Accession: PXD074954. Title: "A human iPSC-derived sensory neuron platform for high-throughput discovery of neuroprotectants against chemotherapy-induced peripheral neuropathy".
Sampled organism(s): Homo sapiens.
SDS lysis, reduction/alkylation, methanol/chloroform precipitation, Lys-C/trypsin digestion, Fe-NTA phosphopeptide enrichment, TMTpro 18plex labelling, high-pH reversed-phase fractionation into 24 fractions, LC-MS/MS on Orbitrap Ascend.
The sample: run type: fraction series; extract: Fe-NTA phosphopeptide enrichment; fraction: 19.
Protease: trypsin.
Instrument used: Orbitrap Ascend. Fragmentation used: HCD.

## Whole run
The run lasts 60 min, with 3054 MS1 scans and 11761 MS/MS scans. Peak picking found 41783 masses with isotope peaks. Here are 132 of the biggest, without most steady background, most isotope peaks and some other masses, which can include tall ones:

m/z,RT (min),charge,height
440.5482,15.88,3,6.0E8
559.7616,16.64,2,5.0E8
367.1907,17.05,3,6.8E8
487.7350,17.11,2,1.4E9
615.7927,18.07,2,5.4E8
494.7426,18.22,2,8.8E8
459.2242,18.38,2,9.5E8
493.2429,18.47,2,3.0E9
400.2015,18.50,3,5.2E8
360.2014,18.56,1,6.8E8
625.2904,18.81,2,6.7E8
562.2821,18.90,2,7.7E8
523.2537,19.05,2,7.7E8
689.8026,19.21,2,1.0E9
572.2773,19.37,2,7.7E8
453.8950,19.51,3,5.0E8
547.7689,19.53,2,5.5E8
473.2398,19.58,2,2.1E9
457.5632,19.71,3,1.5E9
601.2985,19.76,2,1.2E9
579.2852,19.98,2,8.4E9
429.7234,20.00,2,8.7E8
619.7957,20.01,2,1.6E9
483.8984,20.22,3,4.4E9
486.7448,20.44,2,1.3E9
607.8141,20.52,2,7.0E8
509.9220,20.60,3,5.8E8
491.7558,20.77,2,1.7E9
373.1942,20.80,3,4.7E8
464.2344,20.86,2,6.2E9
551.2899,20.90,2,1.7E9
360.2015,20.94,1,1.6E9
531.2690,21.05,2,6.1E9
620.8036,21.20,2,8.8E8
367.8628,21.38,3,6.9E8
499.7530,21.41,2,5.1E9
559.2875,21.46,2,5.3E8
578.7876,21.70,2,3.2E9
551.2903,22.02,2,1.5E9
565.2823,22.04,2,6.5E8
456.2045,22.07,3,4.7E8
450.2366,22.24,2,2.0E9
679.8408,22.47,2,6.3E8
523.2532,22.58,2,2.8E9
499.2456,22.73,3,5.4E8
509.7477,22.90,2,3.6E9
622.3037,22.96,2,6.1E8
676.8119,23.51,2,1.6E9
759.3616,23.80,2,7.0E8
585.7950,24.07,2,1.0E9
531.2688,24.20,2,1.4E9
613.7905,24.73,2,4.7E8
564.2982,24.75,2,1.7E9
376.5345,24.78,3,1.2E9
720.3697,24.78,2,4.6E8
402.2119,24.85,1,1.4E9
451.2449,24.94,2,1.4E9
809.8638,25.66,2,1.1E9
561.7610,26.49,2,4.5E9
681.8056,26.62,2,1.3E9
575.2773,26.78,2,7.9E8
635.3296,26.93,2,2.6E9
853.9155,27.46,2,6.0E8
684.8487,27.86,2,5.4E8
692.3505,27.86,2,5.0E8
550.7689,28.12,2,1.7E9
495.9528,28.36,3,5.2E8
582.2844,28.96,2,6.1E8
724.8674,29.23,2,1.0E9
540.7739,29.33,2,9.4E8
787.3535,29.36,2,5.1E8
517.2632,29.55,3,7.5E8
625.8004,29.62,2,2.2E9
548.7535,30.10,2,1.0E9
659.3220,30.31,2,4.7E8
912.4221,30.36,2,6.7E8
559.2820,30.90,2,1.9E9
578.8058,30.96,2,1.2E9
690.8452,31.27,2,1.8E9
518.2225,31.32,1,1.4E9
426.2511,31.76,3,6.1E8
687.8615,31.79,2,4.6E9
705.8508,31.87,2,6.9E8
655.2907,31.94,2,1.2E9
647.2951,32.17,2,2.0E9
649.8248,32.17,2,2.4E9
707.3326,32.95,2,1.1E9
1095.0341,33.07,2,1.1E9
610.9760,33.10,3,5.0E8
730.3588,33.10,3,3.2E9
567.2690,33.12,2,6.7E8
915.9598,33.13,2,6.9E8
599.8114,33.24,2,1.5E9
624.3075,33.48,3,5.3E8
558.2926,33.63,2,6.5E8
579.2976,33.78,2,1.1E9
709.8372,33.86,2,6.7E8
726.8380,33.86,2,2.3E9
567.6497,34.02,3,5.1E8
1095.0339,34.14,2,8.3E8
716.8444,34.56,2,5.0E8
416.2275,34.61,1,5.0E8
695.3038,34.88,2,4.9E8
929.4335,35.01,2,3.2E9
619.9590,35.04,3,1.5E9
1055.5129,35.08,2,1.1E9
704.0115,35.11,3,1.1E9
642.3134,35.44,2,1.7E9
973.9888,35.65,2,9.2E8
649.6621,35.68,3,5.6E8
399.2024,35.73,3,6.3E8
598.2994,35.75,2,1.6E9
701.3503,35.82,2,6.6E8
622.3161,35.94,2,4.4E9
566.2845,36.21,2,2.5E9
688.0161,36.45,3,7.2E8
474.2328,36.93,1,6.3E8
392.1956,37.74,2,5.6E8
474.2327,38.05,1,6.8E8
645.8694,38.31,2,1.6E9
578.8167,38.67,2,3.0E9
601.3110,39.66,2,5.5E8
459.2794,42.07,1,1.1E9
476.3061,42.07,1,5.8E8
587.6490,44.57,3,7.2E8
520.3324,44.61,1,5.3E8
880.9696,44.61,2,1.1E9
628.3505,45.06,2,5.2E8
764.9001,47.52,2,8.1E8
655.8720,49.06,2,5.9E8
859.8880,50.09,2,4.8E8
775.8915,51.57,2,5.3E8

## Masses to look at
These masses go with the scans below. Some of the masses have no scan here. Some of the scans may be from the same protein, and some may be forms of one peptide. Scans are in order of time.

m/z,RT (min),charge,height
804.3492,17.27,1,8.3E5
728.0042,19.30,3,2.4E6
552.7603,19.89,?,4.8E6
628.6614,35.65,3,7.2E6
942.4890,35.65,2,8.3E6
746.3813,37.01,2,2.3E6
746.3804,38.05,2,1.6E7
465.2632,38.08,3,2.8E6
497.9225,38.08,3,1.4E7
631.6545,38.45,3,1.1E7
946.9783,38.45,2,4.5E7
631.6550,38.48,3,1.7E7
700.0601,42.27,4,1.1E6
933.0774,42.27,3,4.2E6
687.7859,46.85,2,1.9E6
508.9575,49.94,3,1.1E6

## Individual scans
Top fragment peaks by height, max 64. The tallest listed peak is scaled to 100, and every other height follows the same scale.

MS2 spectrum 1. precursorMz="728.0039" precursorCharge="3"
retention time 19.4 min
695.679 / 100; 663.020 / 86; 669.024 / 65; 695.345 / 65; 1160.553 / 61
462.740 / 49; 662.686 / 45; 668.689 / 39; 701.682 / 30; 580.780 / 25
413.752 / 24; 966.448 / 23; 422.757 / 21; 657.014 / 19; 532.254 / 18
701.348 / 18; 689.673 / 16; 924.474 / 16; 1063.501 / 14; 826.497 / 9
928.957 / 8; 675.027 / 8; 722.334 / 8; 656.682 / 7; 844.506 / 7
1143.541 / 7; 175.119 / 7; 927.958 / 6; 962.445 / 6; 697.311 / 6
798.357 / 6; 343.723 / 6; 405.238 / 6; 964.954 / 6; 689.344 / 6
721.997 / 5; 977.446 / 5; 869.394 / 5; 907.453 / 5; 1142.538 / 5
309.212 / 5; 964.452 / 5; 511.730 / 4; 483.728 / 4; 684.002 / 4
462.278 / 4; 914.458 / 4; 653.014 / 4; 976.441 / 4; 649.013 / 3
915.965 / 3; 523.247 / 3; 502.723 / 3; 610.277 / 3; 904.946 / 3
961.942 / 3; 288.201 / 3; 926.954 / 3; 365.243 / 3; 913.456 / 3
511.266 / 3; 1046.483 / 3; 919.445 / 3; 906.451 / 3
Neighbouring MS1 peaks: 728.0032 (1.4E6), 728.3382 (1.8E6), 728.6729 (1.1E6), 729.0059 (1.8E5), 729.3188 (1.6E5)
Assigned peaks: y_1 175.119, b_2²⁺ 309.212, b_3-H3PO4²⁺ 343.723, b_5-H3PO4²⁺ 462.740, y_10²⁺ 483.728, b_5-H2O²⁺ 502.723, b_6-H3PO4²⁺ 511.266, b_5²⁺ 511.730, y_5 523.247, y_11²⁺ 532.254, y_12²⁺ 580.780, y_6 610.277, precursor-H3PO4³⁺ 695.345, precursor-H3PO4³⁺ 13C 695.679, y_7 697.311, precursor-H2O³⁺ 721.997, precursor-NH3³⁺ 722.334, y_8 798.357, y_9 869.394, b_5-H3PO4 924.474, y_10 966.448, y_11-NH3 1046.483, y_11 1063.501, y_12-H2O 1142.538, y_12 1160.553
Interpretation: (+304.21)-RRS(+79.97)AS(+79.97)PPPATSSSSSSR
Confidence: high
Source protein: Splicing factor, arginine/serine-rich 19 (SCAF1, Q9H7N4)

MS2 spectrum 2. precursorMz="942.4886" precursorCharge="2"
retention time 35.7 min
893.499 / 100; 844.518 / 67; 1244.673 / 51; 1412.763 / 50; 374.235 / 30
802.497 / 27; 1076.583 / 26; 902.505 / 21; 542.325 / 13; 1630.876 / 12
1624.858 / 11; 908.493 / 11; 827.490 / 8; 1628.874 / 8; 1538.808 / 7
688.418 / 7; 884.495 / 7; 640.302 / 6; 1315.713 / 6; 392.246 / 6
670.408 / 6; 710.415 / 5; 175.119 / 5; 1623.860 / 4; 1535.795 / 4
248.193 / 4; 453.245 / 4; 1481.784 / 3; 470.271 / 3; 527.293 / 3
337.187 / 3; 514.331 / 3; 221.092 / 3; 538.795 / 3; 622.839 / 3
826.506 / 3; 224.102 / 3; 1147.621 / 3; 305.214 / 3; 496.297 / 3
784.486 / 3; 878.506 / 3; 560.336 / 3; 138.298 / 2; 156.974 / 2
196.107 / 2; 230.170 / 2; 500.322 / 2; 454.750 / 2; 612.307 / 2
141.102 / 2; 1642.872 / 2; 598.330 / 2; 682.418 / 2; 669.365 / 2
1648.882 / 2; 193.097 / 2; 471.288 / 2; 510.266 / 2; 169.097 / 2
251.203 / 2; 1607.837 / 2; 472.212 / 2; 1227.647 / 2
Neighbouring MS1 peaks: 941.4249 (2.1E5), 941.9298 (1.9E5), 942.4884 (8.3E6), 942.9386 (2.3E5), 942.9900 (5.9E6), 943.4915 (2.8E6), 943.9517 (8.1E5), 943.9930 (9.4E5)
Assigned peaks: int PA-CO 141.102, int PA 169.097, y_1 175.119, tag ion 305.214, int PAPA 337.187, y_4-NH3 453.245, y_10²⁺ 454.750, y_4 470.271, b_2-H3PO4 471.288, b_1 472.212, y_5-NH3 510.266, y_5 527.293, y_12²⁺ 538.795, b_3-H3PO4 542.325, y_6 598.330, a_3 612.307, y_14²⁺ 622.839, b_3 640.302, y_7 669.365, b_5-H3PO4 710.415, b_7-H3PO4 878.506, precursor-H3PO4²⁺ 893.499, y_10 908.493, y_12 1076.583, y_13 1147.621, y_14-NH3 1227.647, y_14 1244.673, y_15 1315.713, y_16 1412.763
Interpretation: (+304.21)-S(+79.97)PAPAPAPAAAAGPPTR
Confidence: high
Source protein: Splicing factor, arginine/serine-rich 19 (SCAF1, Q9H7N4)

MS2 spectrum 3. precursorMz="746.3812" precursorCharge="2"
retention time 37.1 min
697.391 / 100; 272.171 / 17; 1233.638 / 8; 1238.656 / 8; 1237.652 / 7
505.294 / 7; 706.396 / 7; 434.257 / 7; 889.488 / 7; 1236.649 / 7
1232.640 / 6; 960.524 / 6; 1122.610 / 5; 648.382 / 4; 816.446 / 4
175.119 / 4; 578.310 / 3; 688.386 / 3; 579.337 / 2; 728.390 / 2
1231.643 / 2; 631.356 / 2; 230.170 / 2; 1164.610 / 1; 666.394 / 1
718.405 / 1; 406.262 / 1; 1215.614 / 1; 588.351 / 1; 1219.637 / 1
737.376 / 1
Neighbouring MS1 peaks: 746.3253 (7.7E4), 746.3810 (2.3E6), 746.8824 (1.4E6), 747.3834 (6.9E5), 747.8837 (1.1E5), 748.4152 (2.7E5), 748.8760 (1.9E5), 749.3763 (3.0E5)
Assigned peaks: y_1 175.119, y_2 272.171, a_1 406.262, b_1 434.257, b_2 505.294, y_6-H2O 648.382, y_6 666.394, precursor-H3PO4²⁺ 697.391, b_5-H3PO4 728.390, precursor-H2O²⁺ 737.376, y_9-H3PO4 889.488, y_10-H3PO4 960.524, b_9-H3PO4 1122.610
Interpretation: (+304.21)-EAPGS(+79.97)PPLSPR
Confidence: fairly high
Close rivals: (+304.21)-EAPGSPPLS(+79.97)PR [very low]
These differ only in where the modification sits.
Source protein: B-cell CLL/lymphoma 9-like protein (BCL9L, Q86UU0)

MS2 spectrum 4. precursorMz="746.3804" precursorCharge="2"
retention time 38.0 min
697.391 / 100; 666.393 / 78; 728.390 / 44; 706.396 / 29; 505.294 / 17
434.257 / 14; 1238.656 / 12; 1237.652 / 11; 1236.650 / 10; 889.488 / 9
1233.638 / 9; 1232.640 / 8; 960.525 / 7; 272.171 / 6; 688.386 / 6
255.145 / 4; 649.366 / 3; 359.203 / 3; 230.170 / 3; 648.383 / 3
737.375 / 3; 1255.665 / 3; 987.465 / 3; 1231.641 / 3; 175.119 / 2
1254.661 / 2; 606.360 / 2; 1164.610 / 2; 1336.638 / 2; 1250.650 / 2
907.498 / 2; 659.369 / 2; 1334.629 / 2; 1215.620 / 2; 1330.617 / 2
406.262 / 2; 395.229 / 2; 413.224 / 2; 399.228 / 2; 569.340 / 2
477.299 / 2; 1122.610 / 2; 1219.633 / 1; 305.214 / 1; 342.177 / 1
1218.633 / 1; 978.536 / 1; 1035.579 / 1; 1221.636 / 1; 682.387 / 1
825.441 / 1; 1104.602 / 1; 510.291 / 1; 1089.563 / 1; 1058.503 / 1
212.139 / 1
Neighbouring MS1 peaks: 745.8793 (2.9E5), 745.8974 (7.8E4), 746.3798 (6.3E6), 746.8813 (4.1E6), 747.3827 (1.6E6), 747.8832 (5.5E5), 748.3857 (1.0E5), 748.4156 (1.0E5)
Same precursor as scan 3. The peaks in common include scan 3's b_1, b_2, y_1, y_2 and y_6.
Assigned peaks: y_1 175.119, y_2-NH3 255.145, y_2 272.171, tag ion 305.214, y_3-NH3 342.177, y_3 359.203, int PPLS 395.229, a_1 406.262, b_1 434.257, a_2 477.299, b_2 505.294, y_5 569.340, y_6-H2O 648.383, y_6-NH3 649.366, b_4 659.369, y_6 666.393, precursor-H3PO4²⁺ 697.391, b_5-H3PO4 728.390, precursor-H2O²⁺ 737.375, b_6-H3PO4 825.441, y_9-H3PO4 889.488, y_10-H3PO4 960.525, y_9 987.465, b_8-H3PO4 1035.579, y_10 1058.503, b_9-H3PO4 1122.610
Interpretation: (+304.21)-EAPGS(+79.97)PPLSPR
Confidence: high
Source protein: B-cell CLL/lymphoma 9-like protein (BCL9L, Q86UU0)

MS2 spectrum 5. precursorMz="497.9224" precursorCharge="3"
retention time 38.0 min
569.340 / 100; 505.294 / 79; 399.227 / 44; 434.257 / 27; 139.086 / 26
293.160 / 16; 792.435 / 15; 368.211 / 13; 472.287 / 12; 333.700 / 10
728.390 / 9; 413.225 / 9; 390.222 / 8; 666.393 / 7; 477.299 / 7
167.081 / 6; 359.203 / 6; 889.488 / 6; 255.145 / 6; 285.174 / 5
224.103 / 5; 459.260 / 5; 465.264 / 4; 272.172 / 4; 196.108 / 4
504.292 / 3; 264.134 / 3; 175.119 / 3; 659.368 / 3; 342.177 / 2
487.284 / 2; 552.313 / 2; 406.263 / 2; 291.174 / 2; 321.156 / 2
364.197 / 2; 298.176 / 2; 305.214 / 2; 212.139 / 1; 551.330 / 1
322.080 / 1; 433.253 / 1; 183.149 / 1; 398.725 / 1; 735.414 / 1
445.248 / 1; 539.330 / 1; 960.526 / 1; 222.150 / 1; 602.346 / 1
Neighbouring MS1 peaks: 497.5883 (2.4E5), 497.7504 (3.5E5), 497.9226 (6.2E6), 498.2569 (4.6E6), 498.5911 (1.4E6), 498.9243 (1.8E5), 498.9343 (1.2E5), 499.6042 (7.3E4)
Same neutral mass as scan 4, in a different charge state and at about the same time. The peaks in common include that scan's b_1, b_2, b_4, y_1, y_2, y_3, y_5 and y_6.
Assigned peaks: y_1 175.119, y_2-NH3 255.145, y_2 272.172, y_5²⁺ 285.174, int PLS 298.176, tag ion 305.214, int PGS(+79.97) 322.080, y_6²⁺ 333.700, y_3-NH3 342.177, y_3 359.203, y_7-H3PO4²⁺ 368.211, a_1 406.263, b_1 434.257, y_9-H3PO4²⁺ 445.248, precursor-H3PO4³⁺ 465.264, y_4 472.287, a_2 477.299, b_2-H2O 487.284, b_2 505.294, y_5-H2O 551.330, y_5-NH3 552.313, y_5 569.340, b_3 602.346, b_4 659.368, y_6 666.393, b_5-H3PO4 728.390, y_7-H3PO4 735.414, y_8-H3PO4 792.435, y_9-H3PO4 889.488, y_10-H3PO4 960.526
Interpretation: (+304.21)-EAPGS(+79.97)PPLSPR
Confidence: high
Source protein: B-cell CLL/lymphoma 9-like protein (BCL9L, Q86UU0)

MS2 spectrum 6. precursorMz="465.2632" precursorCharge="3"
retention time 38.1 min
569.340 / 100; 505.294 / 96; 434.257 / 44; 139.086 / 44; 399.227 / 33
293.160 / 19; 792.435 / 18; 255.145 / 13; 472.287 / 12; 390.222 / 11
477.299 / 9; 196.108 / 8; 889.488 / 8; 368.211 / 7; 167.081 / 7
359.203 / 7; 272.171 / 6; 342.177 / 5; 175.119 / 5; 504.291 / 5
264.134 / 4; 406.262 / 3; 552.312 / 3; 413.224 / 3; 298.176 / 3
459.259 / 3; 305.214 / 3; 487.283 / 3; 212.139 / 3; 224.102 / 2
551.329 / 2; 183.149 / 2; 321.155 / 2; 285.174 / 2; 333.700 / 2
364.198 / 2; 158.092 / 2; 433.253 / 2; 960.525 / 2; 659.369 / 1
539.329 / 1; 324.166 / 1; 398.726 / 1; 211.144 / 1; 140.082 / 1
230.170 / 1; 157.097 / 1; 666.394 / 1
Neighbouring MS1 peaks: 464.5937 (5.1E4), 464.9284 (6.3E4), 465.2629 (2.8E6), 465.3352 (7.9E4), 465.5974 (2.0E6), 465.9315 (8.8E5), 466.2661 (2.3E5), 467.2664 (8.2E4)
Relative to scan 5, the neutral mass is about 97.98 Da lighter. Recurring here: that scan's y_1, y_2, y_3, y_4, y_5, y_5²⁺, y_6 and y_6²⁺.
Assigned peaks: int S(-18.01)P-CO 139.086, y_1-NH3 158.092, int S(-18.01)P 167.081, y_1 175.119, int PL-CO 183.149, int PL 211.144, int PGS(-18.01) 224.102, y_2-NH3 255.145, int S(-18.01)PP 264.134, y_2 272.171, y_5²⁺ 285.174, int PLS 298.176, tag ion 305.214, int PGS(-18.01)P 321.155, y_6²⁺ 333.700, y_3-NH3 342.177, y_3 359.203, y_7²⁺ 368.211, a_1 406.262, b_1 434.257, precursor-H2O³⁺ 459.259, y_4 472.287, a_2 477.299, b_2-H2O 487.283, b_2 505.294, y_5-H2O 551.329, y_5-NH3 552.312, y_5 569.340, b_4 659.369, y_6 666.394, y_8 792.435, y_9 889.488, y_10 960.525
Interpretation: (+304.21)-EAPGS(-18.01)PPLSPR
Confidence: fairly high
Source protein: B-cell CLL/lymphoma 9-like protein (BCL9L, Q86UU0)

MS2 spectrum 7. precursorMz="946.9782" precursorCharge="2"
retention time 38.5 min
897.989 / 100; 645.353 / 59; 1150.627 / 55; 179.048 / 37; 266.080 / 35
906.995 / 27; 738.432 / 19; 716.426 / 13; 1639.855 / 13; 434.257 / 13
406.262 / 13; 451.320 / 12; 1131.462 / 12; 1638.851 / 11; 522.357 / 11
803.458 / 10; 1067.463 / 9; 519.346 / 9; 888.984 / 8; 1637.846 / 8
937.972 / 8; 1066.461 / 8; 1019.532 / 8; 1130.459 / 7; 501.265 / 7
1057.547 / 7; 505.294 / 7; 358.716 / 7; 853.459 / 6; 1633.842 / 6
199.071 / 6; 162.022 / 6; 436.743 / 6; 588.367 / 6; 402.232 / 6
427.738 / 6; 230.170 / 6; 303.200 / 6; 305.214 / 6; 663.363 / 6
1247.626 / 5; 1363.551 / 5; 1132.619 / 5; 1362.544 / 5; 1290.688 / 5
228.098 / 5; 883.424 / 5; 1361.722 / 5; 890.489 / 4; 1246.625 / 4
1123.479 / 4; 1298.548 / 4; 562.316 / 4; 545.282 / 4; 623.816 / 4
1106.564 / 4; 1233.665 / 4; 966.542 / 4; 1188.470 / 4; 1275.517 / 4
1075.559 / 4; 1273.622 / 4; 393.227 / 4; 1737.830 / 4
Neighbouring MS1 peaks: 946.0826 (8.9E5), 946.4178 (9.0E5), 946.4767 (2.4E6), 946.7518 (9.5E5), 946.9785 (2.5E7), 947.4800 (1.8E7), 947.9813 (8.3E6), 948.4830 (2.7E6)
Assigned peaks: tag ion 305.214, a_1 406.262, b_1 434.257, y_1 451.320, b_2 505.294, y_2 522.357, b_3 562.316, b_4-H3PO4 645.353, y_4 738.432, y_5 853.459, precursor-H3PO4²⁺ 897.989, precursor-H2O²⁺ 937.972, y_6 966.542, b_8-H3PO4 1057.547, y_8-H2O 1132.619, y_8 1150.627, y_9-H3PO4 1233.665, b_10-H3PO4 1273.622, y_10-H3PO4 1290.688, y_11-H3PO4 1361.722
Interpretation: (+304.21)-EAGT(+79.97)PSLDSEAK(+304.21)
Confidence: fairly high
Close rivals: (+304.21)-EAGTPS(+79.97)LDSEAK(+304.21) [very low]
These differ only in where the modification sits.
Source protein: B-cell CLL/lymphoma 9-like protein (BCL9L, Q86UU0)

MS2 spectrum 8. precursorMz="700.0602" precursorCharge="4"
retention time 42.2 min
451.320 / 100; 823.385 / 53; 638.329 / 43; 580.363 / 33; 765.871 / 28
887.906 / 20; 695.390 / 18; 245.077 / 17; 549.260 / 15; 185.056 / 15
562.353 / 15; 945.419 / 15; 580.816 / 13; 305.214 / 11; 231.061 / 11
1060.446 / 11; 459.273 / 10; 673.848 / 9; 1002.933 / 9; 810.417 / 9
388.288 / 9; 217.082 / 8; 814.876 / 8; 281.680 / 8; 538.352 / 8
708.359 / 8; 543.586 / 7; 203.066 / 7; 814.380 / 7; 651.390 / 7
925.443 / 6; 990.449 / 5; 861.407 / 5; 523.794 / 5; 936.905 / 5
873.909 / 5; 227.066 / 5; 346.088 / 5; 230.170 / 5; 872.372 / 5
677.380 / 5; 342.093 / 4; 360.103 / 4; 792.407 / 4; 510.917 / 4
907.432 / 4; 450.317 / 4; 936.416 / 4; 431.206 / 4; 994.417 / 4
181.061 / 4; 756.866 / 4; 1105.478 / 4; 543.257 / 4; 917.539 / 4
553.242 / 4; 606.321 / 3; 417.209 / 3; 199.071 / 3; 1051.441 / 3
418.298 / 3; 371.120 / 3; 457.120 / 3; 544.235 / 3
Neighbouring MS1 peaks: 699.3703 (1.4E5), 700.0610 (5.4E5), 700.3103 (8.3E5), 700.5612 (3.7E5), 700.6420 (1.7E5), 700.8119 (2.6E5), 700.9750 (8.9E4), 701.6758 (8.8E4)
Assigned peaks: int DD-CO 203.066, int ED-CO 217.082, int ED-H2O 227.066, int DD 231.061, int ED 245.077, y_2-H2O²⁺ 281.680, tag ion 305.214, int DDE-H2O 342.093, int DDD 346.088, int DDE 360.103, b_1 418.298, y_1 451.320, b_5²⁺ 459.273, b_6²⁺ 523.794, y_2-H2O 562.353, y_2 580.363, b_7²⁺ 580.816, b_8²⁺ 638.329, b_9²⁺ 673.848, y_3-H2O 677.380, y_3 695.390, b_10-H3PO4²⁺ 708.359, b_11-H3PO4²⁺ 765.871, y_4-H2O 792.407, y_4 810.417, b_12-H3PO4²⁺ 823.385, b_12²⁺ 872.372, b_13-H3PO4²⁺ 887.906, y_5-H2O 907.432, b_5 917.539, y_5 925.443, b_14-H3PO4²⁺ 945.419, b_14²⁺ 994.417, b_15-H3PO4²⁺ 1002.933, b_16-H3PO4²⁺ 1060.446
Interpretation: (+304.21)-LVREDENDAS(+79.97)DDEDDDEK(+304.21)
Confidence: high
Source protein: PAX3- and PAX7-binding protein 1 (PAXBP1, Q9Y5B6)

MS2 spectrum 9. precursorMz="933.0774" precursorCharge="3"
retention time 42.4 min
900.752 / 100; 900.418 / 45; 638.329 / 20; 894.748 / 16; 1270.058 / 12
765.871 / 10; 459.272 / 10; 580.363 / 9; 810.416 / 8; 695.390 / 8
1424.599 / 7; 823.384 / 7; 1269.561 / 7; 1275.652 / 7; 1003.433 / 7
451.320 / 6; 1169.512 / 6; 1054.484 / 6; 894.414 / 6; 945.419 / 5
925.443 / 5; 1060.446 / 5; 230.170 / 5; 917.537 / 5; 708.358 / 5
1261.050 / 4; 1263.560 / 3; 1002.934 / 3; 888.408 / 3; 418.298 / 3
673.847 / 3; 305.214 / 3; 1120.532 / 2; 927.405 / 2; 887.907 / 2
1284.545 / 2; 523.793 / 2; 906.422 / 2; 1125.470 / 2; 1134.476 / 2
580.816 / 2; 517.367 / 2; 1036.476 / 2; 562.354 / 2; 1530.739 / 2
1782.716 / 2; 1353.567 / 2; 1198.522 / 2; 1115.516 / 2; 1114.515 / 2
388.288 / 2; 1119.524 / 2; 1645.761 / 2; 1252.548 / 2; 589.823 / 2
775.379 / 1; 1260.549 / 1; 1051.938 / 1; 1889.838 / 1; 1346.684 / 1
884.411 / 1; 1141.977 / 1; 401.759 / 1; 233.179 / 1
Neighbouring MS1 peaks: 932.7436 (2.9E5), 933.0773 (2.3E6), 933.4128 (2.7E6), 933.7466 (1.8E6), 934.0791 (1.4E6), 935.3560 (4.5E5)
Same neutral mass as scan 8, in a different charge state and at about the same time. The peaks in common include scan 8's b_7²⁺, b_8²⁺, b_9²⁺, y_1, y_2, y_3, y_4 and y_5.
Assigned peaks: tag ion 305.214, b_4²⁺ 401.759, b_1 418.298, y_1 451.320, b_5²⁺ 459.272, b_2 517.367, b_6²⁺ 523.793, y_2-H2O 562.354, y_2 580.363, b_7²⁺ 580.816, b_8²⁺ 638.329, b_9²⁺ 673.847, y_3 695.390, b_10-H3PO4²⁺ 708.358, b_11-H3PO4²⁺ 765.871, y_4 810.416, b_12-H3PO4²⁺ 823.384, b_13-H3PO4²⁺ 887.907, b_13-H3PO4²⁺ 13C 888.408, precursor-H3PO4³⁺ 900.418, precursor-H3PO4³⁺ 13C 900.752, b_5 917.537, y_5 925.443, precursor-NH3³⁺ 927.405, b_14-H3PO4²⁺ 945.419, b_15-H3PO4²⁺ 1002.934, b_15-H3PO4²⁺ 13C 1003.433, y_6-H2O 1036.476, y_6 1054.484, b_16-H3PO4²⁺ 1060.446, y_7 1169.512, b_8 1275.652, y_8 1284.545, b_9 1346.684, y_9-H3PO4 1353.567, y_10-H3PO4 1424.599, b_11-H3PO4 1530.739, b_12-H3PO4 1645.761, y_13-H3PO4 1782.716, b_14-H3PO4 1889.838
Interpretation: (+304.21)-LVREDENDAS(+79.97)DDEDDDEK(+304.21)
Confidence: high
Source protein: PAX3- and PAX7-binding protein 1 (PAXBP1, Q9Y5B6)

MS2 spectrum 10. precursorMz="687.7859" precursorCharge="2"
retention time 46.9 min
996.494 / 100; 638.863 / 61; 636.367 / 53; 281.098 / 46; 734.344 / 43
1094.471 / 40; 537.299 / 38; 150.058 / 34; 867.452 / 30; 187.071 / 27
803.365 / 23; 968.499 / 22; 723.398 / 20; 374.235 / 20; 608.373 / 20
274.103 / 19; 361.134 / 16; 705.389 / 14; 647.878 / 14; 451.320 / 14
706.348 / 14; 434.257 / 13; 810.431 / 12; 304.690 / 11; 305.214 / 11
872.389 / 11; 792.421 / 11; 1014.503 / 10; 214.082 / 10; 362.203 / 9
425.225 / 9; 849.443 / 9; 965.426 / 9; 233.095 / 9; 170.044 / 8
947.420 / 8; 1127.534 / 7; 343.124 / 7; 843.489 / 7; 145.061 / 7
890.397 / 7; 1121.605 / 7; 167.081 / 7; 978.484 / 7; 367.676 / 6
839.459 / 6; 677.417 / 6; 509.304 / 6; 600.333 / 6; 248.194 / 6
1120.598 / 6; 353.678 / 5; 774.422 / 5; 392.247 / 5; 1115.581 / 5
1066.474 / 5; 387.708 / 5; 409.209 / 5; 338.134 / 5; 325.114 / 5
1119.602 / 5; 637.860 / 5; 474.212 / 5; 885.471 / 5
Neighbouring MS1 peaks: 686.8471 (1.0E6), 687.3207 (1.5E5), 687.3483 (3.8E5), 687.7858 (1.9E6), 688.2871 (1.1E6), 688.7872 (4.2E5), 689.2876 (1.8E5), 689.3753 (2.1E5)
Assigned peaks: int SG 145.061, y_1 150.058, int GE 187.071, int SGE 274.103, y_2 281.098, tag ion 305.214, int SSGE 361.134, b_2-H3PO4 537.299, b_3-H3PO4 636.367, a_3 706.348, b_4-H3PO4 723.398, b_3 734.344, b_4-H2O 803.365, b_5-H3PO4 810.431, b_6-H3PO4 867.452, b_5-H2O 890.397, b_6-H2O 947.420, b_6 965.426, b_7-H3PO4 996.494, a_7 1066.474, b_7 1094.471, b_8-H3PO4 1127.534
Interpretation: (+304.21)-S(+79.97)YVSSGEMM
Confidence: high
Source protein: Glial fibrillary acidic protein (GFAP, P14136)

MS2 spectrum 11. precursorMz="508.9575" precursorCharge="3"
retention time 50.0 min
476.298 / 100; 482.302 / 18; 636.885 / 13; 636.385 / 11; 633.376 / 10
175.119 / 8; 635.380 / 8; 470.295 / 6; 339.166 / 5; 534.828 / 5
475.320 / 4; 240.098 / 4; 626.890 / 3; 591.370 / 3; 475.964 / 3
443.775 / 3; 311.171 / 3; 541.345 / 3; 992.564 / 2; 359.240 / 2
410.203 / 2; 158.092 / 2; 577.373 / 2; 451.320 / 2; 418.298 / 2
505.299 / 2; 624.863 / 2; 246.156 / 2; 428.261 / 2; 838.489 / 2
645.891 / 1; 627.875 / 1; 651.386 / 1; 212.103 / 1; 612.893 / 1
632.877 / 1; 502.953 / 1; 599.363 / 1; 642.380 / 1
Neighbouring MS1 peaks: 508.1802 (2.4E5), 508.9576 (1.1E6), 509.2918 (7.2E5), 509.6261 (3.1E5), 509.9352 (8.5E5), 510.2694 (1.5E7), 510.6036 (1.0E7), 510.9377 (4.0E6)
Assigned peaks: y_1-NH3 158.092, y_1 175.119, int GPG 212.103, y_2 246.156, y_3 359.240, b_1 418.298, y_4-H3PO4 428.261, b_6²⁺ 443.775, b_2 475.320, precursor-H3PO4³⁺ 476.298, precursor-H2O³⁺ 502.953, y_10-H3PO4²⁺ 505.299, b_8-H3PO4²⁺ 534.828, y_5-H3PO4 541.345, b_9-H3PO4²⁺ 591.370, b_10-H3PO4²⁺ 626.890
Interpretation: (+304.21)-LGPGTRLS(+79.97)LAR
Confidence: high
Source protein: Glial fibrillary acidic protein (GFAP, P14136)

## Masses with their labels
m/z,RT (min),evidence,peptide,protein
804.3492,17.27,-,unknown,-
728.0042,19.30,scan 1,(+304.21)-RRS(+79.97)AS(+79.97)PPPATSSSSSSR,SCAF1
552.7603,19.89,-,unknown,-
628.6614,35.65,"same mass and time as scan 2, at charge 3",(+304.21)-S(+79.97)PAPAPAPAAAAGPPTR,SCAF1
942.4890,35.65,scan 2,(+304.21)-S(+79.97)PAPAPAPAAAAGPPTR,SCAF1
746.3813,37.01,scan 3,(+304.21)-EAPGS(+79.97)PPLSPR (site uncertain),BCL9L
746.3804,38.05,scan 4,(+304.21)-EAPGS(+79.97)PPLSPR,BCL9L
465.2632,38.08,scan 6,(+304.21)-EAPGS(-18.01)PPLSPR,BCL9L
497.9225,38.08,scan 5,(+304.21)-EAPGS(+79.97)PPLSPR,BCL9L
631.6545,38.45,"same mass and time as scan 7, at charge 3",(+304.21)-EAGT(+79.97)PSLDSEAK(+304.21) (site uncertain),BCL9L
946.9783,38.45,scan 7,(+304.21)-EAGT(+79.97)PSLDSEAK(+304.21) (site uncertain),BCL9L
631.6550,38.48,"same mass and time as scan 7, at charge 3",(+304.21)-EAGT(+79.97)PSLDSEAK(+304.21) (site uncertain),BCL9L
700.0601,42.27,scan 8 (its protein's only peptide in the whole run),(+304.21)-LVREDENDAS(+79.97)DDEDDDEK(+304.21),PAXBP1 (rests on one peptide)
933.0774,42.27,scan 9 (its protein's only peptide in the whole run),(+304.21)-LVREDENDAS(+79.97)DDEDDDEK(+304.21),PAXBP1 (rests on one peptide)
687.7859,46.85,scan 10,(+304.21)-S(+79.97)YVSSGEMM,GFAP
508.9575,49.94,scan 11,(+304.21)-LGPGTRLS(+79.97)LAR,GFAP

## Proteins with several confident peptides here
- Scans 1 and 2: 2 peptides of Splicing factor, arginine/serine-rich 19 (SCAF1, Q9H7N4). These scans cover residues 500-516 and 610-626 of its 1312 residues.
- Scans 3, 4, 5, 6 and 7: 2 peptides of B-cell CLL/lymphoma 9-like protein (BCL9L, Q86UU0). These scans cover residues 17-27 and 126-137 of its 1499 residues.
- Scans 10 and 11: 2 peptides of Glial fibrillary acidic protein (GFAP, P14136). These scans cover residues 13-21 and 31-41 of its 432 residues.